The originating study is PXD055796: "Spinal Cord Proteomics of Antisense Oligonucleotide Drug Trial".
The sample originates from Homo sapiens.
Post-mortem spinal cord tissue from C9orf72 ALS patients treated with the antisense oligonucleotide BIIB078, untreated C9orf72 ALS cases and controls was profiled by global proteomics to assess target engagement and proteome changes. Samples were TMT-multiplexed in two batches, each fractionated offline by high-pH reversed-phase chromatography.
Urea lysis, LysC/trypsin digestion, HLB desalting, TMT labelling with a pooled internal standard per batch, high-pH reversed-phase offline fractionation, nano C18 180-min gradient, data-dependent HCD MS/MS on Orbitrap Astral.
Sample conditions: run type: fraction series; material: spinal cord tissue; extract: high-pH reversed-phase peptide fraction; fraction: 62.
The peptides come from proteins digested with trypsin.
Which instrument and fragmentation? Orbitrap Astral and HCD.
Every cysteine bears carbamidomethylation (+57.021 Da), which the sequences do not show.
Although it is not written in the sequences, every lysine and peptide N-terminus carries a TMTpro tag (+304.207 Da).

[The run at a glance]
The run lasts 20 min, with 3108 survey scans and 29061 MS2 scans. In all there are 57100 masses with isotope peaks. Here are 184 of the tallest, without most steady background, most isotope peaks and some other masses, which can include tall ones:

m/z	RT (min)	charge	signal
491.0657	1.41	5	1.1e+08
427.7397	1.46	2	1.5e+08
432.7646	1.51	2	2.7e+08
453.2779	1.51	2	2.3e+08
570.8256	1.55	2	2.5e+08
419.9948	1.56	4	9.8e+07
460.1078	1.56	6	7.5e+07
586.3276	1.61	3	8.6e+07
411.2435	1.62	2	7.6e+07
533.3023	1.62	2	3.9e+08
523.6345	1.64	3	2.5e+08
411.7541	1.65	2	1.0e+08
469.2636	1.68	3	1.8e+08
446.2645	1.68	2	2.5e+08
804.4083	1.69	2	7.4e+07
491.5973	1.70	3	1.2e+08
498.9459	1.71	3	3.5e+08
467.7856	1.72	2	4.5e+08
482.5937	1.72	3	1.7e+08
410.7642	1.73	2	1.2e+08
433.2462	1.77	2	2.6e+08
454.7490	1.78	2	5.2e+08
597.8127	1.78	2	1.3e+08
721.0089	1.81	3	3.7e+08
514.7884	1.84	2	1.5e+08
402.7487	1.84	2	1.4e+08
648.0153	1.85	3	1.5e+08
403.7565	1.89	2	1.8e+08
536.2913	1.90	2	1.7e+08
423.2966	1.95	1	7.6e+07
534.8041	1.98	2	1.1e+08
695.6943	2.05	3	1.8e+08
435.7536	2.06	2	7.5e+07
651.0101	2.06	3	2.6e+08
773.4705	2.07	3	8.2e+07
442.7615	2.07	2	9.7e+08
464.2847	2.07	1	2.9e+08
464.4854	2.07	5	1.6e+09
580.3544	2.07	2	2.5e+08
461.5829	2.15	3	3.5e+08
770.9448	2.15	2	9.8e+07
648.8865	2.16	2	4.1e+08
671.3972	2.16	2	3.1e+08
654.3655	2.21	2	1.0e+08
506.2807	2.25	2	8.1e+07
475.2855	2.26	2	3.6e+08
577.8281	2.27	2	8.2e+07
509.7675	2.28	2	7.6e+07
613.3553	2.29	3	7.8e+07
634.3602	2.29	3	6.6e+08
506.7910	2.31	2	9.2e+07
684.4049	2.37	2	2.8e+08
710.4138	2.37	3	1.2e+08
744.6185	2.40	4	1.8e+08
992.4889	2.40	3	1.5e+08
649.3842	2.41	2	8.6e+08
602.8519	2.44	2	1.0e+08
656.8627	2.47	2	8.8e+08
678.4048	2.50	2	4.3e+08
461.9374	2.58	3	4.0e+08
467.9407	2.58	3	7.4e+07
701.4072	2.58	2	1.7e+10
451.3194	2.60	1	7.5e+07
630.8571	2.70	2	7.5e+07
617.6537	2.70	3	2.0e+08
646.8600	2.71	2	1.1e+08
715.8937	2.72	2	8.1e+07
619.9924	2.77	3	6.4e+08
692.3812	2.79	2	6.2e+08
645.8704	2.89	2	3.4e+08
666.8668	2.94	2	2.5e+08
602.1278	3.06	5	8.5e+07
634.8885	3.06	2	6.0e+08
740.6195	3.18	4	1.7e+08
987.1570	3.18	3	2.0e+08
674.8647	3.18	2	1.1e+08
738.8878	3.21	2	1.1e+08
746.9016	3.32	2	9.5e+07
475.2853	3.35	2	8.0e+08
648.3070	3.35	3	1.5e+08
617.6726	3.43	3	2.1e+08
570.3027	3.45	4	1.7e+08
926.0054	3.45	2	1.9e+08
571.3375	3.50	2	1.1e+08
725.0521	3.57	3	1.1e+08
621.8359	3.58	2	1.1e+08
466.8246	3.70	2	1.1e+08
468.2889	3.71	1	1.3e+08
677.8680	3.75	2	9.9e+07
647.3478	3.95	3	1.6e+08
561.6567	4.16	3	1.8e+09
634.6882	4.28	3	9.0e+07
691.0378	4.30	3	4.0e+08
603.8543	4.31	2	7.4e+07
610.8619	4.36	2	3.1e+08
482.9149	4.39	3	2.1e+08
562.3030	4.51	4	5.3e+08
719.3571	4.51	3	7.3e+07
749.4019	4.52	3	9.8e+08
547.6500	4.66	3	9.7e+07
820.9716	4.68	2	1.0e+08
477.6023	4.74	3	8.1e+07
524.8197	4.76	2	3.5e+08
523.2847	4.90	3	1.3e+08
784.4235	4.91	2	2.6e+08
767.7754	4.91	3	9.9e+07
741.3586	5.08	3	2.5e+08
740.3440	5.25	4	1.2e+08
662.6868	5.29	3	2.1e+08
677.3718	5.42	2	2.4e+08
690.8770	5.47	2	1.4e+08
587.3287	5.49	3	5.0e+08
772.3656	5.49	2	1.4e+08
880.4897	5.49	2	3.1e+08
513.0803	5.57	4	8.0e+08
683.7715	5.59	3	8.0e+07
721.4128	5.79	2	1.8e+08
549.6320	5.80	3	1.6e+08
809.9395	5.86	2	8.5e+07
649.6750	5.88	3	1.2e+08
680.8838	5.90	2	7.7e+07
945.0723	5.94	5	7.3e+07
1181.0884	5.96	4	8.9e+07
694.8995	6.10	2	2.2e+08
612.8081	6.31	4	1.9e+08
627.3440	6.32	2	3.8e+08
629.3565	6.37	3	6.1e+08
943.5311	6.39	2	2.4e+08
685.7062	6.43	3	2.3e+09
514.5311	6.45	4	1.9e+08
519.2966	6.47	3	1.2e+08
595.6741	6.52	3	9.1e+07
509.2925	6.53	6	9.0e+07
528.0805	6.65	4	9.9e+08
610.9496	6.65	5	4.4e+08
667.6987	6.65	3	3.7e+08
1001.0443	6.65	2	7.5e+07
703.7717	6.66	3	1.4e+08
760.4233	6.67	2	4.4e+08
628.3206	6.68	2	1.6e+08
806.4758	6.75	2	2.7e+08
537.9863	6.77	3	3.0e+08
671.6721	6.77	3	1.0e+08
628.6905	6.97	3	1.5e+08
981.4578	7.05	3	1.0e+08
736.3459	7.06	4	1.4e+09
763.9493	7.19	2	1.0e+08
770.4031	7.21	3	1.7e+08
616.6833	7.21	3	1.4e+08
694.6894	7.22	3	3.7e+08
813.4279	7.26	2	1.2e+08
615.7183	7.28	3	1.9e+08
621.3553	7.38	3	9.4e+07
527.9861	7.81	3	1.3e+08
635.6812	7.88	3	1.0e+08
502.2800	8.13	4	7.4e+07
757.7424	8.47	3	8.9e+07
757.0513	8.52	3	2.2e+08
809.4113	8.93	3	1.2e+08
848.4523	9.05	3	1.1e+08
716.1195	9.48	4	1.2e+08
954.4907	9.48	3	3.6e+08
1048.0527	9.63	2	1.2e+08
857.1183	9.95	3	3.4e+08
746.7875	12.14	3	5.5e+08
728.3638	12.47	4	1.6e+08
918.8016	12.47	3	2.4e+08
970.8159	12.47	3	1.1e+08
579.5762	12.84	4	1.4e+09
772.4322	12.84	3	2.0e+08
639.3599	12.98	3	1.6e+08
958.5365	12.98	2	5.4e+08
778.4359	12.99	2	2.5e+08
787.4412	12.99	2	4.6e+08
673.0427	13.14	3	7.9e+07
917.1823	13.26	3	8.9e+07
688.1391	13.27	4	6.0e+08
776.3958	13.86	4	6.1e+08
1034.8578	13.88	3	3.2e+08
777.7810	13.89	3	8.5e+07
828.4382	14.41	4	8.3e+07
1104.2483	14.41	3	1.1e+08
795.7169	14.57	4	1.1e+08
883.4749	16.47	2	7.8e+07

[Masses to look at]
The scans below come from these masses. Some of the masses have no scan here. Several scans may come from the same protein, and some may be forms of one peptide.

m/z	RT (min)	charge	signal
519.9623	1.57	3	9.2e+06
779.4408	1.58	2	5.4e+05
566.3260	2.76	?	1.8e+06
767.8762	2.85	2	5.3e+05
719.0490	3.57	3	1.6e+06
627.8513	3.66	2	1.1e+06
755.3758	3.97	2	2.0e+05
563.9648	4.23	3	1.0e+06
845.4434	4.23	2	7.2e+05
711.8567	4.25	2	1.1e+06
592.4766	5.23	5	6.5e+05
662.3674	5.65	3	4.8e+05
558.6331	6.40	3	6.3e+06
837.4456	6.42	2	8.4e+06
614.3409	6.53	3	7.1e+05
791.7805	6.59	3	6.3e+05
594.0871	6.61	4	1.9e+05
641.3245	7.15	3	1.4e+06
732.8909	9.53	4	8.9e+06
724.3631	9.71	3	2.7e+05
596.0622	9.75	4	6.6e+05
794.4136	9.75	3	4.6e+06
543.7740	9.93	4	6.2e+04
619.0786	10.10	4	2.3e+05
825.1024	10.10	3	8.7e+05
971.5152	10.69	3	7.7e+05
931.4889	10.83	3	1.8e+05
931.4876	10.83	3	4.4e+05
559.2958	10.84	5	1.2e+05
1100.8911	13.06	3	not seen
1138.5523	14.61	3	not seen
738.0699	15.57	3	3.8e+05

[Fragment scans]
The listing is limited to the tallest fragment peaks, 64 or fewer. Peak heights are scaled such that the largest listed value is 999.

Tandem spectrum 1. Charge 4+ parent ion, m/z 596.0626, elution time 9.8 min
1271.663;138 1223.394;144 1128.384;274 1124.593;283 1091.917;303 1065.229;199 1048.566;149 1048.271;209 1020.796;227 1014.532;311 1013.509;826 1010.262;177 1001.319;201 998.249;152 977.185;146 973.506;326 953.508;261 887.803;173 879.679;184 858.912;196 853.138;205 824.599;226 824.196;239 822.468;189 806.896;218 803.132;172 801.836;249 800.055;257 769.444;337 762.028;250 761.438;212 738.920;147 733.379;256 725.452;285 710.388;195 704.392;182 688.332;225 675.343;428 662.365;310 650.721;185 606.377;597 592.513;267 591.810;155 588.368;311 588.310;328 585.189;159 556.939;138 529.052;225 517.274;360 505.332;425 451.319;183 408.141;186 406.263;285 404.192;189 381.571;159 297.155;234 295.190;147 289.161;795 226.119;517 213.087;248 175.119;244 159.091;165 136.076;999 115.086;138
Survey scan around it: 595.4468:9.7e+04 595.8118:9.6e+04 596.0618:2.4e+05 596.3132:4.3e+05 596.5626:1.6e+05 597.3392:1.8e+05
Assignment: TVTYEDPQAVGGLASALDNR, probability 99%
From: TOM1-like protein 2 (TOM1L2, Q6ZVM7)
Peak assignments:
136.08: immonium Y
175.12: y1
213.09: DP internal
226.12: PQ internal
289.16: y2
297.16: PQA internal
404.19: y3
406.26: b1
408.14: YED internal
505.33: b2
517.27: y4
588.31: y5
588.37: b3-H2O
591.81: parent-NH3^4
606.38: b3
675.34: y6
733.38: y15-H2O^2
769.44: b4
806.90: y16^2
973.51: y10
1013.51: b6
1271.66: y13

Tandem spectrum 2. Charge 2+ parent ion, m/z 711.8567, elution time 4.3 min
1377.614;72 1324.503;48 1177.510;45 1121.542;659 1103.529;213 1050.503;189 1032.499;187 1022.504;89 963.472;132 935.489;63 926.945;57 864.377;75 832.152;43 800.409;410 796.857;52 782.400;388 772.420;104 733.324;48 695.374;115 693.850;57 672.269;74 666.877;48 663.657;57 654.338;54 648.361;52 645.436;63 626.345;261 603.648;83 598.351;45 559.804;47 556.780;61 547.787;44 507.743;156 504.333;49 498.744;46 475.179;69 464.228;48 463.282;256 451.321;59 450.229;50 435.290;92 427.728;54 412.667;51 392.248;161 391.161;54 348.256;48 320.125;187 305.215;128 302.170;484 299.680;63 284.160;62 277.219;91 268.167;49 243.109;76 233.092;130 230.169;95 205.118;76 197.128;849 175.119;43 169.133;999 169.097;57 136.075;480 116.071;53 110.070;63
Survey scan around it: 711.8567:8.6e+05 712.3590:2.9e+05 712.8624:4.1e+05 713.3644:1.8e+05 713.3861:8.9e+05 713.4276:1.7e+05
Assignment: SAYSSYSAPVS, probability 99%
From: Neurofilament light polypeptide (NEFL, P07196)
Peak assignments:
136.08: immonium Y
169.10: AP internal
169.13: PV-CO internal
197.13: PV internal
205.12: y2
268.17: APV internal
284.16: y3-H2O
302.17: y3
305.22: tag ion
392.25: b1
435.29: a2
463.28: b2
598.35: a3
626.35: b3
695.37: b4-H2O
772.42: a5
782.40: b5-H2O
800.41: b5
963.47: b6
1022.50: a7
1032.50: b7-H2O
1050.50: b7
1103.53: b8-H2O
1121.54: b8

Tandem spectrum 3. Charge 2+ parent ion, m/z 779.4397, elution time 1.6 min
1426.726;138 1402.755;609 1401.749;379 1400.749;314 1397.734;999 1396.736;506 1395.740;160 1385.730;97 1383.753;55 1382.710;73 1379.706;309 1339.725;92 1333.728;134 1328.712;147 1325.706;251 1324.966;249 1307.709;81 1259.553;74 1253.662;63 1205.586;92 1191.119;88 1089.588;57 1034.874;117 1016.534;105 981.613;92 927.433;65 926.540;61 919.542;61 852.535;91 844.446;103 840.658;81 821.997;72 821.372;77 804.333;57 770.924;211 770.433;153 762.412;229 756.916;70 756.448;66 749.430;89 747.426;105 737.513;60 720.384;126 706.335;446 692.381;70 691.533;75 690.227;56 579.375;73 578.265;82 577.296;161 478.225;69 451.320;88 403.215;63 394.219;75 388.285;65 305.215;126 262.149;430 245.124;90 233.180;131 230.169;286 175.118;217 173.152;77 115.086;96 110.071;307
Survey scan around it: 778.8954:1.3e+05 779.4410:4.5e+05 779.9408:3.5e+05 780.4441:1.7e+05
Assignment: KDEVSESR, probability 99%
From: Neurofilament light polypeptide (NEFL, P07196)
Peak assignments:
175.12: y1
245.12: y2-NH3
262.15: y2
305.22: tag ion
478.23: y4
577.30: y5
692.38: b7^2
706.34: y6
737.51: b1
770.43: parent-H2O^2
770.92: parent-NH3^2
804.33: y7-NH3
852.54: b2
1383.75: b7

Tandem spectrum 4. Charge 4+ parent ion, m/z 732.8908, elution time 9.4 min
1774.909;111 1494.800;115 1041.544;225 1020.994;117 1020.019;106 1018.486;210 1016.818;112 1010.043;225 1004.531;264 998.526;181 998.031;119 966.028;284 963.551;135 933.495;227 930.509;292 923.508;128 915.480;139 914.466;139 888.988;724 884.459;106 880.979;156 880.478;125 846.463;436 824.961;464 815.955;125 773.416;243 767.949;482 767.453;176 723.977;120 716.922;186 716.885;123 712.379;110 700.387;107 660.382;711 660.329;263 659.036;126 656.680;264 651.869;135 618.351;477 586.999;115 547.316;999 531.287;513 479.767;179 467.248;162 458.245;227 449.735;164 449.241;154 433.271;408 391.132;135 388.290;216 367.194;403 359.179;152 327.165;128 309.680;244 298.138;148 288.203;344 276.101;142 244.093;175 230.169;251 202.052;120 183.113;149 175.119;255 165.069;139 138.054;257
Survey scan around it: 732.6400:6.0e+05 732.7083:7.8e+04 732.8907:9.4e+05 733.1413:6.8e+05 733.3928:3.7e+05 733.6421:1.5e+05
Assignment: QNADISAM(ox)QDTINKLENELR at M+1, probability 99%
From: Neurofilament light polypeptide (NEFL, P07196)
Peak assignments:
175.12: y1
244.09: QD internal
276.10: M(ox)Q internal
288.20: y2
433.27: b1
531.29: y4
547.32: b2
618.35: b3
651.87: y8-NH3^2
660.33: y5
660.38: y8^2
716.92: y9^2
767.45: y10^2
767.95: y10^2 isotope
773.42: y6
815.96: y11-H2O^2
824.96: y11^2
846.46: b5
880.48: y12-NH3^2
880.98: y12-NH3^2 isotope
888.99: y12^2
915.48: b6-H2O
933.50: b6
966.03: y14-CH4SO^2
998.03: y14^2
998.53: y14^2 isotope
1004.53: b7
1041.54: y15^2

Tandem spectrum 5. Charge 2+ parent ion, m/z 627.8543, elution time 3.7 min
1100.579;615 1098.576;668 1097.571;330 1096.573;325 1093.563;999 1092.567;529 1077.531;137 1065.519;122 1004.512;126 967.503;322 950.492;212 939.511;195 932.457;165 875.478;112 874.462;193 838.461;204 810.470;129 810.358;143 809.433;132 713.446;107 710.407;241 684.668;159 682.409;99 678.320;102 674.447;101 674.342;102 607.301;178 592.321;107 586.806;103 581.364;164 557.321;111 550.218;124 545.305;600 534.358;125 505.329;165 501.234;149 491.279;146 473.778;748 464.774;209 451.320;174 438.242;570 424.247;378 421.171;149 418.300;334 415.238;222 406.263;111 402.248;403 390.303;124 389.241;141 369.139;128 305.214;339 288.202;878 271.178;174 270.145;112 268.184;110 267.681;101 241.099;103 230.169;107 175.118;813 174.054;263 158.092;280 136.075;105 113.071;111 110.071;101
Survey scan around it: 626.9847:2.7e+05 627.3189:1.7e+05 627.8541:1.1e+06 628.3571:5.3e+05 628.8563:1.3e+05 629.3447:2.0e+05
Assignment: LYEQEIR, probability 95%
From: Neurofilament light polypeptide (NEFL, P07196)
Peak assignments:
136.08: immonium Y
158.09: y1-NH3
175.12: y1
271.18: y2-NH3
288.20: y2
305.21: tag ion
390.30: a1
418.30: b1
421.17: YEQ internal
545.31: y4
581.36: b2
674.34: y5
682.41: a3
710.41: b3
810.47: a4
838.46: b4
939.51: a5
950.49: b5-NH3
967.50: b5

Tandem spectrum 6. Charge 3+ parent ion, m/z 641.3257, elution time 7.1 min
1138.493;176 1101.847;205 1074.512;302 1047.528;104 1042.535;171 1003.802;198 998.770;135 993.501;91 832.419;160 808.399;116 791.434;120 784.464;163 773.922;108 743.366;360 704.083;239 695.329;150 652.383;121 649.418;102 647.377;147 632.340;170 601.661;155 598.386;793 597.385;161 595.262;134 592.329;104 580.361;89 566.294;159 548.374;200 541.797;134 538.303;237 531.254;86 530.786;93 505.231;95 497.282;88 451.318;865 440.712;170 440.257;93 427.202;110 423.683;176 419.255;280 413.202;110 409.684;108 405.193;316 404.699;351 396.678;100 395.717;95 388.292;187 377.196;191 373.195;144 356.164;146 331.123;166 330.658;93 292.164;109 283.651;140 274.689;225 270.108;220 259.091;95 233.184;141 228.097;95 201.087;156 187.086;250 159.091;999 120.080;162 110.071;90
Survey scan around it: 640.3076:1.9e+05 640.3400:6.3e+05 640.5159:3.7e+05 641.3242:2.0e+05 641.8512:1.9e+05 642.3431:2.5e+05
Assignment: NM(ox)Q(deam)NAEEWFK, probability 80%; alternatively NM(ox)QN(deam)AEEWFK, probability 15%
Positional isomers that this scan does not fully resolve.
From: Neurofilament light polypeptide (NEFL, P07196)
Peak assignments under the best match:
120.08: immonium F
159.09: immonium W
419.26: b1
451.32: y1
566.29: b2
598.39: y2
695.33: b3
784.46: y3
1138.49: b7

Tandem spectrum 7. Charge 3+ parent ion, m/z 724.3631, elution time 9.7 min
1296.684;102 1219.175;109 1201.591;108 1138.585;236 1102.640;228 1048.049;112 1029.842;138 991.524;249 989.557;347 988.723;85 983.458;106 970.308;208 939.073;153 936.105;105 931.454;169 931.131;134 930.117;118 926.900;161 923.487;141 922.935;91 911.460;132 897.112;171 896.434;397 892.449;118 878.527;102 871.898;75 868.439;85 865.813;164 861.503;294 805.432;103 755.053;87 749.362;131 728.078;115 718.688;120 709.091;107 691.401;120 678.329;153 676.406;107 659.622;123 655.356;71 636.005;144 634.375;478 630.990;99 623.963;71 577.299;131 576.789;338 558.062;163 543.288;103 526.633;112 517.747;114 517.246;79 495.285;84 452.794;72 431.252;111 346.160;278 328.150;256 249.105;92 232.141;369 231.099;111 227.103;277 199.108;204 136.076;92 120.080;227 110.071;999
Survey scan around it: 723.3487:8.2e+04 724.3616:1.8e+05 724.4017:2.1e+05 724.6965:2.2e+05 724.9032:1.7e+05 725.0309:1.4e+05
Assignment: EEDAFHFVSYVPVN(deam)GR, probability 98%
From: Ubiquitin carboxyl-terminal hydrolase isozyme L5 (UCHL5, Q9Y5K5)
Peak assignments:
110.07: immonium H
120.08: immonium F
136.08: immonium Y
232.14: y2
517.25: b6^2
543.29: y5
678.33: b3
718.69: parent-NH3^3
749.36: b4
805.43: y7
868.44: a5
892.45: y8
896.43: b5
991.52: y9
1138.59: y10

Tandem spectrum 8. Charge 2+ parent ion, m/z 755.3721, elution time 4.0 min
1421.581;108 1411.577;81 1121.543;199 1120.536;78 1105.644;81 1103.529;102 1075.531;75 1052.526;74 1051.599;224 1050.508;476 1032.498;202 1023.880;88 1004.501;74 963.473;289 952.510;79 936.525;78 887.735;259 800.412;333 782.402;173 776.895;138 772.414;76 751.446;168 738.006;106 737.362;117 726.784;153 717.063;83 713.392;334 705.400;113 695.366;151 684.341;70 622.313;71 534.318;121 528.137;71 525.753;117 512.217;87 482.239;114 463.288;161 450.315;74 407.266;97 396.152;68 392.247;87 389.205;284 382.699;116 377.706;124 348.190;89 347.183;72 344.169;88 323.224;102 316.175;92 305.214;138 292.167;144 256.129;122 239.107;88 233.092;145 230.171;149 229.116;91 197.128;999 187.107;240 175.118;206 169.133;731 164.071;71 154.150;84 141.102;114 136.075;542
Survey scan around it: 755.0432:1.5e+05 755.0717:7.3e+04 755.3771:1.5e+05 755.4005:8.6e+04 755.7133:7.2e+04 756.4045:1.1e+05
Compared with scan 2, this peptide measures about 87.03 Da heavier. The peaks in common include scan 2's b1, b2, b5, b6, b7 and b8. Shifted by that mass: scan 2's y3 to 389.21 (y4 here).
Assignment: SAYSSYSAPVSS, probability 99%
From: Neurofilament light polypeptide (NEFL, P07196)
Peak assignments:
136.08: immonium Y
256.13: SAP internal
305.21: tag ion
389.21: y4
392.25: b1
463.29: b2
695.37: b4-H2O
772.41: a5
782.40: b5-H2O
800.41: b5
963.47: b6
1032.50: b7-H2O
1050.51: b7
1103.53: b8-H2O
1121.54: b8

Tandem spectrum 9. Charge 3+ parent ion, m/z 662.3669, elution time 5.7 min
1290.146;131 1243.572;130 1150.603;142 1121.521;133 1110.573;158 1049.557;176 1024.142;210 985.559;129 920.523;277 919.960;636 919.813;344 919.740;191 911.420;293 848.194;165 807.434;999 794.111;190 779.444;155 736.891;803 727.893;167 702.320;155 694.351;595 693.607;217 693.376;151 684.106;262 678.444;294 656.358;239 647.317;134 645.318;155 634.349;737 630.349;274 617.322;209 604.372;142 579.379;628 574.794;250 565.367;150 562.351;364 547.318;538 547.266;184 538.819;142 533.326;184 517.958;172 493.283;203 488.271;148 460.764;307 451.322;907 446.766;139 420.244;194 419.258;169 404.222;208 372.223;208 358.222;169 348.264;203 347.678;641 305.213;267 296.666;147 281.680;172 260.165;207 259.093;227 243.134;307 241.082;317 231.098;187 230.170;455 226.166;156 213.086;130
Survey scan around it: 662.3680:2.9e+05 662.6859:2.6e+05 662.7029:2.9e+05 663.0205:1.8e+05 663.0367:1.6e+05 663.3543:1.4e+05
Assignment: NQM(ox)LIEEEVQK, probability 99%
From: Ubiquitin carboxyl-terminal hydrolase isozyme L5 (UCHL5, Q9Y5K5)
Peak assignments:
226.17: y1^2
281.68: y2-NH3^2
305.21: tag ion
419.26: b1
451.32: y1
547.32: b2
562.35: y2-NH3
579.38: y2
656.36: parent-H2O^3
678.44: y3
694.35: b3
779.44: a4
807.43: b4
920.52: b5
985.56: b6-CH4SO
1049.56: b6

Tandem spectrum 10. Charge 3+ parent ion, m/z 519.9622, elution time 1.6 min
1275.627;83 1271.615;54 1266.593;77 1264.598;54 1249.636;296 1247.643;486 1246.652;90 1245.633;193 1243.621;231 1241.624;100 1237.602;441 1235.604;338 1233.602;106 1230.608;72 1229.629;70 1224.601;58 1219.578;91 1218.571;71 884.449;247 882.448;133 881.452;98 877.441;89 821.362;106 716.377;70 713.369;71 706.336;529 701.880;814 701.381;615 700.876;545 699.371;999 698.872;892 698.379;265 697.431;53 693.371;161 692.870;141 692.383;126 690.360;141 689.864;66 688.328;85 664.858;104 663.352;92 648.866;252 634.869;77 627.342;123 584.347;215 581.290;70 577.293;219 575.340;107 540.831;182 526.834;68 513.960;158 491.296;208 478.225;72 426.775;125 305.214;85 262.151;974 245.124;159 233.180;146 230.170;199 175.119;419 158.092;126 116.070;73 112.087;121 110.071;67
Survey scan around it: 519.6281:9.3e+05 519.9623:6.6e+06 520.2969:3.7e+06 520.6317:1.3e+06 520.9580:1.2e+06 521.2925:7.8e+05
Same neutral mass as scan 3, at another charge and at about the same time. Shared peaks include scan 3's b7^2, y1, y2, y4, y5 and y6.
Assignment: KDEVSESR, probability 99%
From: Neurofilament light polypeptide (NEFL, P07196)
Peak assignments:
112.09: immonium R-NH3
158.09: y1-NH3
175.12: y1
245.12: y2-NH3
262.15: y2
305.21: tag ion
426.78: b2^2
478.23: y4
491.30: b3^2
513.96: parent-H2O^3
540.83: b4^2
575.34: b5-H2O^2
577.29: y5
584.35: b5^2
648.87: b6^2
688.33: y6-H2O
692.38: b7^2
706.34: y6
821.36: y7

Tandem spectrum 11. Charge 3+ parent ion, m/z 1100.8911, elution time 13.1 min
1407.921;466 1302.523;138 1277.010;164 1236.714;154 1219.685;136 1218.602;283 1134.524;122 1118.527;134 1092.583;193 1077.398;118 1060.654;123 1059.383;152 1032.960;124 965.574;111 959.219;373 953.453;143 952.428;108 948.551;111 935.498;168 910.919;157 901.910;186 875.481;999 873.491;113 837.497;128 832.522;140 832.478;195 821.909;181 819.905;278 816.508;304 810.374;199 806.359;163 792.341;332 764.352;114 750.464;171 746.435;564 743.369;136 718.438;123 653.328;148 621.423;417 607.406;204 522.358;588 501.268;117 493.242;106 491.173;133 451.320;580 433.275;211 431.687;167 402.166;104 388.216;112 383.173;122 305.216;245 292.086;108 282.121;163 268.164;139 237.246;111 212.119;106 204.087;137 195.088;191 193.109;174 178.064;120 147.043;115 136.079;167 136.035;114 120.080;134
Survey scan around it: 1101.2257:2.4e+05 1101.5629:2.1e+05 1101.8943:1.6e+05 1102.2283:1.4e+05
Assignment: QLAEEPMDTDQGNSMLSAIQSEVAK, probability 90%
From: a variant or close relative of Ubiquitin carboxyl-terminal hydrolase isozyme L5 (UCHL5, Q9Y5K5)
Peak assignments:
305.22: tag ion
402.17: TDQG internal
433.28: b1
451.32: y1
522.36: y2
621.42: y3
718.44: a4
746.44: b4
750.46: y4
837.50: y5
875.48: b5
965.57: y6
1218.60: b8
1219.69: y9-NH3
1236.71: y9

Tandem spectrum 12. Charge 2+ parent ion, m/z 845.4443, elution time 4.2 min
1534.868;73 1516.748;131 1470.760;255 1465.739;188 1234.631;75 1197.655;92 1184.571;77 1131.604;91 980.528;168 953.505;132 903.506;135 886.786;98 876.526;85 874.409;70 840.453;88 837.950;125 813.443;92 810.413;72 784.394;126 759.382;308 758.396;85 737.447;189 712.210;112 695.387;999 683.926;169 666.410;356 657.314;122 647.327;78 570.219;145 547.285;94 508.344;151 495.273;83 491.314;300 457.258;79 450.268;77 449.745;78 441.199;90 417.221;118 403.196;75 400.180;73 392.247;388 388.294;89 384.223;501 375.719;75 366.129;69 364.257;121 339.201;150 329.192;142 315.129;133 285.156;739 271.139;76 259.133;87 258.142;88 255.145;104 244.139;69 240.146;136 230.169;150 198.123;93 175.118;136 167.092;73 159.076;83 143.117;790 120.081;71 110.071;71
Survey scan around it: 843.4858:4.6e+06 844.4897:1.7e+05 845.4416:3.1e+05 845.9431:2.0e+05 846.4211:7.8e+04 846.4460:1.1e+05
Assignment: SVPEVDPAATM(ox)PR, probability 90%
From: TOM1-like protein 2 (TOM1L2, Q6ZVM7)
Peak assignments:
175.12: y1
255.15: y2-NH3
392.25: b1
491.31: b2
695.39: y7-CH4SO
759.38: y7
810.41: y8-CH4SO
813.44: parent-CH4SO^2
874.41: y8

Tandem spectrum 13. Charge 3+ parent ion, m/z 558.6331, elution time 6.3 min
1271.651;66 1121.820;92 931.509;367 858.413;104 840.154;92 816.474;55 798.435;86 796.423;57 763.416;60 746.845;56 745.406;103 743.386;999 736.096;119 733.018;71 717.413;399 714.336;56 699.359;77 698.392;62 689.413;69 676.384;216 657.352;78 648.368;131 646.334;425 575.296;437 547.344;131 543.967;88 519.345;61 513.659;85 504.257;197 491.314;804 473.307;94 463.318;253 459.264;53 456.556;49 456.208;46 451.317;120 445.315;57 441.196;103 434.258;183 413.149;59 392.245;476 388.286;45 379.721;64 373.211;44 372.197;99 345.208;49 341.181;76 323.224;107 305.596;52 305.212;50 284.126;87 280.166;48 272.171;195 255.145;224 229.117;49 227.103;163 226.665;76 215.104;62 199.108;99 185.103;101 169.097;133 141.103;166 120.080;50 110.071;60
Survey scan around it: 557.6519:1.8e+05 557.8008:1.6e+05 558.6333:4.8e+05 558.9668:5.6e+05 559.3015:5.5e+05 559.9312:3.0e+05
Relative to scan 12, the neutral mass is about 16.00 Da lighter. Recurring here: that scan's b1 and b2. Moved by the same mass: that scan's y7 to 743.39, y8 to 858.41.
Assignment: SVPEVDPAATMPR, probability 99%
From: TOM1-like protein 2 (TOM1L2, Q6ZVM7)
Peak assignments:
141.10: PA-CO internal
169.10: PA internal
199.11: PE-CO internal
215.10: VD internal
227.10: PE internal
229.12: EV internal
255.15: y2-NH3
272.17: y2
284.13: DPA internal
305.21: tag ion
341.18: PAAT internal
372.20: y7^2
392.25: b1
441.20: PEVD internal
463.32: a2
473.31: b2-H2O
491.31: b2
504.26: y4
575.30: y5
646.33: y6
689.41: a4
717.41: b4
743.39: y7
816.47: b5
858.41: y8
931.51: b6

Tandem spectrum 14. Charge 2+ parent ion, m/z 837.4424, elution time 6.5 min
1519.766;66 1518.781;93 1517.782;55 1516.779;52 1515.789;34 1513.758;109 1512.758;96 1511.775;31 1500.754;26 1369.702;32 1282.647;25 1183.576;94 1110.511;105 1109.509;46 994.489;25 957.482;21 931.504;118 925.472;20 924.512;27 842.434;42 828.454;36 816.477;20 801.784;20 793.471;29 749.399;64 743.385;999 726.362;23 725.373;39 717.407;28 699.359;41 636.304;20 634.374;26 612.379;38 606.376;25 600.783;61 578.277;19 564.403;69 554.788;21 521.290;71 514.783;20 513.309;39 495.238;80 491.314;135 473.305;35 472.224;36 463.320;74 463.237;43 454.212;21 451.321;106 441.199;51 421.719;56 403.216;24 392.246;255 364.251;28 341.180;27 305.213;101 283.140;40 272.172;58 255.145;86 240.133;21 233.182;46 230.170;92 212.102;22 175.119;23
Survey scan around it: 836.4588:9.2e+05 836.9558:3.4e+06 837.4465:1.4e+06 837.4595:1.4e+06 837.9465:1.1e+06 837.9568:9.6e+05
Same neutral mass as scan 13, at another charge and at about the same time. Recurring here: that scan's b1, b2, b4, b5, b6, y2 and y7.
Assignment: SVPEVDPAATMPR, probability 99%
From: TOM1-like protein 2 (TOM1L2, Q6ZVM7)
Peak assignments:
175.12: y1
240.13: PAA internal
255.15: y2-NH3
272.17: y2
305.21: tag ion
341.18: PAAT internal
364.25: a1
392.25: b1
403.22: y3
441.20: PEVD internal
463.32: a2
472.22: PAATM internal
473.31: b2-H2O
491.31: b2
717.41: b4
725.37: y7-H2O
726.36: y7-NH3
743.39: y7
816.48: b5
931.50: b6
957.48: y9
1183.58: y11
1282.65: y12
Probably mixed in: SEIDMNDIK (2+), giving y1 451.32, b2 521.29, y2 564.40, b3 634.37, b4 749.40, y4 793.47, y5 924.51, b6 994.49, b7 1109.51

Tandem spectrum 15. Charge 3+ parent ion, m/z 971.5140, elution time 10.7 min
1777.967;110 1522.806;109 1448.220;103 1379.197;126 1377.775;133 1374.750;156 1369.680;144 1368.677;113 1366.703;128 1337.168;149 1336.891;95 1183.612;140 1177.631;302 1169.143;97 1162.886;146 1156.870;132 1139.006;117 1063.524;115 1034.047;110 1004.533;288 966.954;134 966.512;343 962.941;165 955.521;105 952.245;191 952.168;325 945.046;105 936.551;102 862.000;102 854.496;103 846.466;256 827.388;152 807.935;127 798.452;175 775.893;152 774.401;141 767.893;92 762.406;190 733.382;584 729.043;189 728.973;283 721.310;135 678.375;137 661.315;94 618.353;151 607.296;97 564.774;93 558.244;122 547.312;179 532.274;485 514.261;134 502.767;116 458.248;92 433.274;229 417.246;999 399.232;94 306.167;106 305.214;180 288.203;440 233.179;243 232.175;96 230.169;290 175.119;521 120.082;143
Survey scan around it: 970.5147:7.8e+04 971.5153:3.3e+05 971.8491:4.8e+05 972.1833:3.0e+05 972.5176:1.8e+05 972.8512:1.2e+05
Assignment: QNADISAMQDTINKLEN(deam)ELR, probability 99%
From: Neurofilament light polypeptide (NEFL, P07196)
Peak assignments:
175.12: y1
288.20: y2
305.21: tag ion
399.23: y3-H2O
417.25: y3
433.27: b1
514.26: y4-H2O
532.27: y4
547.31: b2
618.35: b3
661.32: y5
733.38: b4
774.40: y6
846.47: b5
1004.53: b7
1034.05: y15^2
1183.61: y18^2
1777.97: y12

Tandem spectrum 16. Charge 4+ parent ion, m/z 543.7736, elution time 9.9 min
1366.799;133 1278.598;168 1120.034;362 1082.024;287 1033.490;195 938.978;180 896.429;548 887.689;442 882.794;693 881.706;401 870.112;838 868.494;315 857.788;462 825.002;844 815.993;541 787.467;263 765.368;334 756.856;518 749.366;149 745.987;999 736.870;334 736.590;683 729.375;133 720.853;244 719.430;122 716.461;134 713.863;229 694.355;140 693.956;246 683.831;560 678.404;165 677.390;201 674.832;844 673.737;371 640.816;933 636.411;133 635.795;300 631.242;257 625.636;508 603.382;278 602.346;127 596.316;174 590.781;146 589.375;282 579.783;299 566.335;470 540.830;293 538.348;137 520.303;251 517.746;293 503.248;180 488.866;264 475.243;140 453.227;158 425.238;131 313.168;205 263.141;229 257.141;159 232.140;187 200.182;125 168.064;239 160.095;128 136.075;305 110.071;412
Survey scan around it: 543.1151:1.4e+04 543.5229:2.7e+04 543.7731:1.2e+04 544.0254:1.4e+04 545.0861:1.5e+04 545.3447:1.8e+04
Assignment: EEDAFHFVSYVPVN(deam)GR at M+1, probability 25%
From: Ubiquitin carboxyl-terminal hydrolase isozyme L5 (UCHL5, Q9Y5K5), if the peptide is right
Peak assignments:
110.07: immonium H
136.08: immonium Y
232.14: y2
313.17: y6-NH3^2
590.78: b7^2
674.83: b9-H2O^2
683.83: b9^2
749.37: b4
765.37: b10^2
896.43: b5
1033.49: b6

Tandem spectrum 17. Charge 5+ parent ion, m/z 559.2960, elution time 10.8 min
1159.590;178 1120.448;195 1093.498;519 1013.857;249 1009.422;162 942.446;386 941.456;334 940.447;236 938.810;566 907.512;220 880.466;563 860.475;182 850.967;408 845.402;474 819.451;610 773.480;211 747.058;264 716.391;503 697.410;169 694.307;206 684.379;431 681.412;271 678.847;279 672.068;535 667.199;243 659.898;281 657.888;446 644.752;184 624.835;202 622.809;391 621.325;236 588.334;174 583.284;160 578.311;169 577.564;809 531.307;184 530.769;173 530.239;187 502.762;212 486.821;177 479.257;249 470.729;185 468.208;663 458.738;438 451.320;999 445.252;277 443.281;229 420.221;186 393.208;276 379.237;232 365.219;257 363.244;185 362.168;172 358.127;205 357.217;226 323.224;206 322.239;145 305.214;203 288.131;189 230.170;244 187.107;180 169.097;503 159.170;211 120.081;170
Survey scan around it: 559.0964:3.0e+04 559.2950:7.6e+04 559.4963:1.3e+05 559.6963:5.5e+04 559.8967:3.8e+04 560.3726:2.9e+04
Assignment: ESGTDFPIPAVPPGTDPETEK, probability 90%
From: Septin-4 (SEPTIN4, O43236)
Peak assignments:
120.08: immonium F
305.21: tag ion
445.25: y5-H2O^2
451.32: y1
502.76: y6-H2O^2
578.31: b3
678.85: y10-H2O^2
681.41: y3
907.51: y5
941.46: b6

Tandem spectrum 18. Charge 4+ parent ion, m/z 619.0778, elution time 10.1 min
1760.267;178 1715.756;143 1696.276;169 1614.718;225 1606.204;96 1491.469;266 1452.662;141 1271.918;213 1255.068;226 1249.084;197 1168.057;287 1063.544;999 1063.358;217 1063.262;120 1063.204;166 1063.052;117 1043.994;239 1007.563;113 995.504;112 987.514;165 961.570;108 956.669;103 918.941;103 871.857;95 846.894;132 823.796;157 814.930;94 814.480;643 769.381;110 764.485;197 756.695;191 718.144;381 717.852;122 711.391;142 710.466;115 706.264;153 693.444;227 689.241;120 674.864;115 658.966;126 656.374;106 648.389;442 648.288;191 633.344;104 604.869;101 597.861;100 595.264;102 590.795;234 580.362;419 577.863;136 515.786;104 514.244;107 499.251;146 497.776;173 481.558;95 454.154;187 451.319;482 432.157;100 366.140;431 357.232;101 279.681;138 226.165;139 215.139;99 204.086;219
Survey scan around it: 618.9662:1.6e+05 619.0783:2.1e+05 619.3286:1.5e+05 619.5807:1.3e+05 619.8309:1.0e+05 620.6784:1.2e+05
Assignment: TLEIEACRGMN(deam)EALEK, probability 70%
From: Neurofilament light polypeptide (NEFL, P07196), if the peptide is right
Peak assignments:
226.17: y1^2
451.32: y1
580.36: y2
648.39: b3
693.44: y3
764.49: y4
846.89: b12-NH3^2

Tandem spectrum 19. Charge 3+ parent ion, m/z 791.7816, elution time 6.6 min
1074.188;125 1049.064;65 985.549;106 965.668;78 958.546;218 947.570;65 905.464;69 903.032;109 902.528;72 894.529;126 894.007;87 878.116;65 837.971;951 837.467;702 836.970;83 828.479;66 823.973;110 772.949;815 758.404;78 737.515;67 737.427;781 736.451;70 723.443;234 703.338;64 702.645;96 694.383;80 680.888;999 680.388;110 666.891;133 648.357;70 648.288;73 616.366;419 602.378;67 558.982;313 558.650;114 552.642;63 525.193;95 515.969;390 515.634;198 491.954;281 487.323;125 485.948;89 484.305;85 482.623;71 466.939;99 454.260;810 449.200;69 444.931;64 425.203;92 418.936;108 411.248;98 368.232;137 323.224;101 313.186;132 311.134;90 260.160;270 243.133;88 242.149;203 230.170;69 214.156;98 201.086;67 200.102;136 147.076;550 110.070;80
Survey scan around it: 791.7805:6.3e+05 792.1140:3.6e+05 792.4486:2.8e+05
Assignment: KVHEEEIAELQAQIQ, probability 99%
From: Neurofilament light polypeptide (NEFL, P07196)
Peak assignments:
110.07: immonium H
147.08: y1
200.10: QA internal
201.09: AE internal
242.15: y2-H2O
243.13: y2-NH3
260.16: y2
313.19: LQA internal
487.32: b3^2
525.19: HEEE internal
616.37: b5^2
680.89: b6^2
737.43: b7^2
737.52: b1
772.95: b8^2
837.47: b9^2
837.97: b9^2 isotope
894.01: b10^2
1049.06: b13-NH3^2

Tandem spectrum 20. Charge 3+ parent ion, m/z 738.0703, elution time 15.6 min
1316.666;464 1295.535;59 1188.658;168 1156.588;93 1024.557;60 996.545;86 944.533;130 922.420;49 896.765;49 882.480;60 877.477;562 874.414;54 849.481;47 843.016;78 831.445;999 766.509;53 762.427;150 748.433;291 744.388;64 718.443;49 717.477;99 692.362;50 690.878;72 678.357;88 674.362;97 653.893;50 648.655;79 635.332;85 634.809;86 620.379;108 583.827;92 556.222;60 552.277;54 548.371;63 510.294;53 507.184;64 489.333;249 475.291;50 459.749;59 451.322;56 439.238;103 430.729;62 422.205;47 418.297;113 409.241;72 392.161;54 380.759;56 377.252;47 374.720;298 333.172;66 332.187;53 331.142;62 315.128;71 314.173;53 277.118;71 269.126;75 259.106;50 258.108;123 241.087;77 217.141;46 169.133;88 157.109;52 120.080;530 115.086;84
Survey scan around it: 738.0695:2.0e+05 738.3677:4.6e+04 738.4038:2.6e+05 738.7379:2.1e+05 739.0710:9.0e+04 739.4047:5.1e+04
Assignment: LAMQEFMILPVGAANFR, probability 99%
From: Alpha-enolase (ENO1, P06733)
Peak assignments:
120.08: immonium F
157.11: y1-H2O
258.11: QE internal
259.11: EF-H2O internal
277.12: EF internal
331.14: AMQ internal
418.30: b1
489.33: b2
620.38: b3
635.33: y6
748.43: b4
831.45: y8
849.48: a5
877.48: b5
944.53: y9
996.55: a6
1024.56: b6
1188.66: y11

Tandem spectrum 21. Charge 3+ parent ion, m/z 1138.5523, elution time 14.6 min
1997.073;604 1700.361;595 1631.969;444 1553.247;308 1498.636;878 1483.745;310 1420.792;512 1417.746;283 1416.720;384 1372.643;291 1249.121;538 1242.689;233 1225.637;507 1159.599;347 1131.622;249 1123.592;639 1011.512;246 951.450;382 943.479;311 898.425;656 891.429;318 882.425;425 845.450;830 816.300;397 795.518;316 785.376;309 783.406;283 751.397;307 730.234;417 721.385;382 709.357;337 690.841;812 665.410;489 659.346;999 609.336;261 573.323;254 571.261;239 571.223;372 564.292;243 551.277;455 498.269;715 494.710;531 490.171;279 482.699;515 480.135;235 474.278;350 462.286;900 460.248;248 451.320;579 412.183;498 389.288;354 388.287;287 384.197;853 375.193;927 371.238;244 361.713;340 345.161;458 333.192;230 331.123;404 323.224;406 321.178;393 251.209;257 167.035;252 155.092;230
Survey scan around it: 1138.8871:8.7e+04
Assignment: VMSEM(ox)LTEMVPGQEDSSDLELLQELNR, probability 80%; alternatively VM(ox)SEMLTEMVPGQEDSSDLELLQELNR, probability 5%
Positional isomers that this scan does not fully resolve.
From: TOM1-like protein 2 (TOM1L2, Q6ZVM7)
Peak assignments under the best match:
659.35: y5
751.40: b4
898.43: b5
1011.51: b6
1225.64: y10-NH3
1372.64: b9
1416.72: y12

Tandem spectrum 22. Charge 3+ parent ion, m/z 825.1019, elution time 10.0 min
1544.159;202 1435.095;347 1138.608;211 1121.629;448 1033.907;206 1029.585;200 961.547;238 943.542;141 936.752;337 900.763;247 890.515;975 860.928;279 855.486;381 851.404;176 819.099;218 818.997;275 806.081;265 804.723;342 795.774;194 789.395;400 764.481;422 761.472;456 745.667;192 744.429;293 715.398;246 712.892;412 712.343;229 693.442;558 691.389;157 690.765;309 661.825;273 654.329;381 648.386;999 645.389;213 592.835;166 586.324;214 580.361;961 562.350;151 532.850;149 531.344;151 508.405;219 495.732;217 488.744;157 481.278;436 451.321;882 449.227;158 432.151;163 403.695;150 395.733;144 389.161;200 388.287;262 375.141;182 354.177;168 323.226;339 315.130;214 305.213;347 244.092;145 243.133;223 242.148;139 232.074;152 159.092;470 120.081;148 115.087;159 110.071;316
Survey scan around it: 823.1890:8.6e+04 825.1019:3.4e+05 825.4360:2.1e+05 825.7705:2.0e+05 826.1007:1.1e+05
Assignment: TLEIEACRGMN(deam)EALEK, probability 90%
From: Neurofilament light polypeptide (NEFL, P07196)
Peak assignments:
305.21: tag ion
451.32: y1
562.35: y2-H2O
580.36: y2
648.39: b3
693.44: y3
761.47: b4
764.48: y4
819.10: parent-H2O^3
890.52: b5
943.54: b6-H2O
961.55: b6

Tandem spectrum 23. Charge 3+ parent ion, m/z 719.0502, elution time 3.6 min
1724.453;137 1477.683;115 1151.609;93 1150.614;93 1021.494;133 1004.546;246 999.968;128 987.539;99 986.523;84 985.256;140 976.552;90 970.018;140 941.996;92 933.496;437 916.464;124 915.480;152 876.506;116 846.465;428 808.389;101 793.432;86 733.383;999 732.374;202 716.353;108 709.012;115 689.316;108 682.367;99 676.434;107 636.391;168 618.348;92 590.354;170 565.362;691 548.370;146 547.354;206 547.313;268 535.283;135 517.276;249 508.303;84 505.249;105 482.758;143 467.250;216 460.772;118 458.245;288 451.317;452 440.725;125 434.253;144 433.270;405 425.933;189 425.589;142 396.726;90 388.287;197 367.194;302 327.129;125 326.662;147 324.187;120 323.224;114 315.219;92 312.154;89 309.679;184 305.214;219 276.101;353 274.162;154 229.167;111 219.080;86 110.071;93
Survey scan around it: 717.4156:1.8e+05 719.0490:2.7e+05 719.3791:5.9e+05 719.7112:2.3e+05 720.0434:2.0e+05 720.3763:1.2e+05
Relative to scan 15, this peptide measures about 757.39 Da lighter. Shared peaks include scan 15's b1, b2, b3, b4, b5 and b7.
Assignment: QNADISAM(ox)QDT(-h2o)INK, probability 50%; alternatively QNADISAM(ox)QD(-h2o)TINK, probability 35%
Positional isomers that this scan does not fully resolve.
From: Neurofilament light polypeptide (NEFL, P07196)
Peak assignments under the best match:
219.08: AM(ox) internal
276.10: M(ox)Q internal
305.21: tag ion
312.15: DT(-h2o)I internal
327.13: QDT(-h2o) internal
433.27: b1
451.32: y1
547.31: b2
547.35: y2-H2O
565.36: y2
590.35: a3
618.35: b3
716.35: b4-NH3
733.38: b4
846.47: b5
876.51: y5
915.48: b6-H2O
916.46: b6-NH3
933.50: b6
986.52: b7-H2O
987.54: y6-NH3
1004.55: b7
1151.61: y7
1477.68: b11

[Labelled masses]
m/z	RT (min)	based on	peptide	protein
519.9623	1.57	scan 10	KDEVSESR	NEFL
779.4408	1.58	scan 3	KDEVSESR	NEFL
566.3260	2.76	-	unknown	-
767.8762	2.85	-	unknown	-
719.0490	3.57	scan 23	QNADISAM(ox)QDT(-h2o)INK (site uncertain)	NEFL
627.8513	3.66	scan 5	LYEQEIR	NEFL
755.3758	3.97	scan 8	SAYSSYSAPVSS	NEFL
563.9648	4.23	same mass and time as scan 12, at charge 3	SVPEVDPAATM(ox)PR	TOM1L2
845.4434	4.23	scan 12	SVPEVDPAATM(ox)PR	TOM1L2
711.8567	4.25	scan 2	SAYSSYSAPVS	NEFL
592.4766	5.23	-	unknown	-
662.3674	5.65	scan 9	NQM(ox)LIEEEVQK	UCHL5
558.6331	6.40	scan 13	SVPEVDPAATMPR	TOM1L2
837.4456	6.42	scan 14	SVPEVDPAATMPR	TOM1L2
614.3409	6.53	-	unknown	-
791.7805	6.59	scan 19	KVHEEEIAELQAQIQ	NEFL
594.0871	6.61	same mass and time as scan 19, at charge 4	KVHEEEIAELQAQIQ	NEFL
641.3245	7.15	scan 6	NM(ox)Q(deam)NAEEWFK (site uncertain)	NEFL
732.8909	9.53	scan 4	QNADISAM(ox)QDTINKLENELR at M+1	NEFL
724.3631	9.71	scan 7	EEDAFHFVSYVPVN(deam)GR	UCHL5
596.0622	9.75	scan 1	TVTYEDPQAVGGLASALDNR	TOM1L2
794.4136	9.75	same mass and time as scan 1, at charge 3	TVTYEDPQAVGGLASALDNR	TOM1L2
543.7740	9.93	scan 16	EEDAFHFVSYVPVN(deam)GR at M+1 (only a guess)	UCHL5, if the peptide is right
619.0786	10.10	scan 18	TLEIEACRGMN(deam)EALEK (uncertain)	NEFL, if the peptide is right
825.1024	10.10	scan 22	TLEIEACRGMN(deam)EALEK	NEFL
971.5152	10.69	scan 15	QNADISAMQDTINKLEN(deam)ELR	NEFL
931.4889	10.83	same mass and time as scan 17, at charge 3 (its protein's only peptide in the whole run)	ESGTDFPIPAVPPGTDPETEK	SEPTIN4 (rests on one peptide)
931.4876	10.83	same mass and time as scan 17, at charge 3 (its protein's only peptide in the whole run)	ESGTDFPIPAVPPGTDPETEK	SEPTIN4 (rests on one peptide)
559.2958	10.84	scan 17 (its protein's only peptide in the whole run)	ESGTDFPIPAVPPGTDPETEK	SEPTIN4 (rests on one peptide)
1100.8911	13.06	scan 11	QLAEEPMDTDQGNSMLSAIQSEVAK	a variant or close relative of UCHL5
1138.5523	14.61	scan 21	VMSEM(ox)LTEMVPGQEDSSDLELLQELNR (site uncertain)	TOM1L2
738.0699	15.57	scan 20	LAMQEFMILPVGAANFR	ENO1

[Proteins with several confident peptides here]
- Scans 1, 12, 13, 14 and 21: 3 peptides of TOM1-like protein 2 (TOM1L2, Q6ZVM7). These scans cover residues 168-180, 237-263 and 401-420 of its 507 residues.
- Scans 2, 3, 4, 5, 6, 8, 10, 15, 19, 22 and 23: 9 peptides of Neurofilament light polypeptide (NEFL, P07196). These scans cover residues 38-49, 138-144, 225-239, 272-281, 302-309, 316-331 and 340-359 of its 543 residues. Scan 18 may belong here too.
- Scans 7, 9 and 11: 3 peptides of Ubiquitin carboxyl-terminal hydrolase isozyme L5 (UCHL5, Q9Y5K5) or of its close relatives. Scan 16 may belong here too.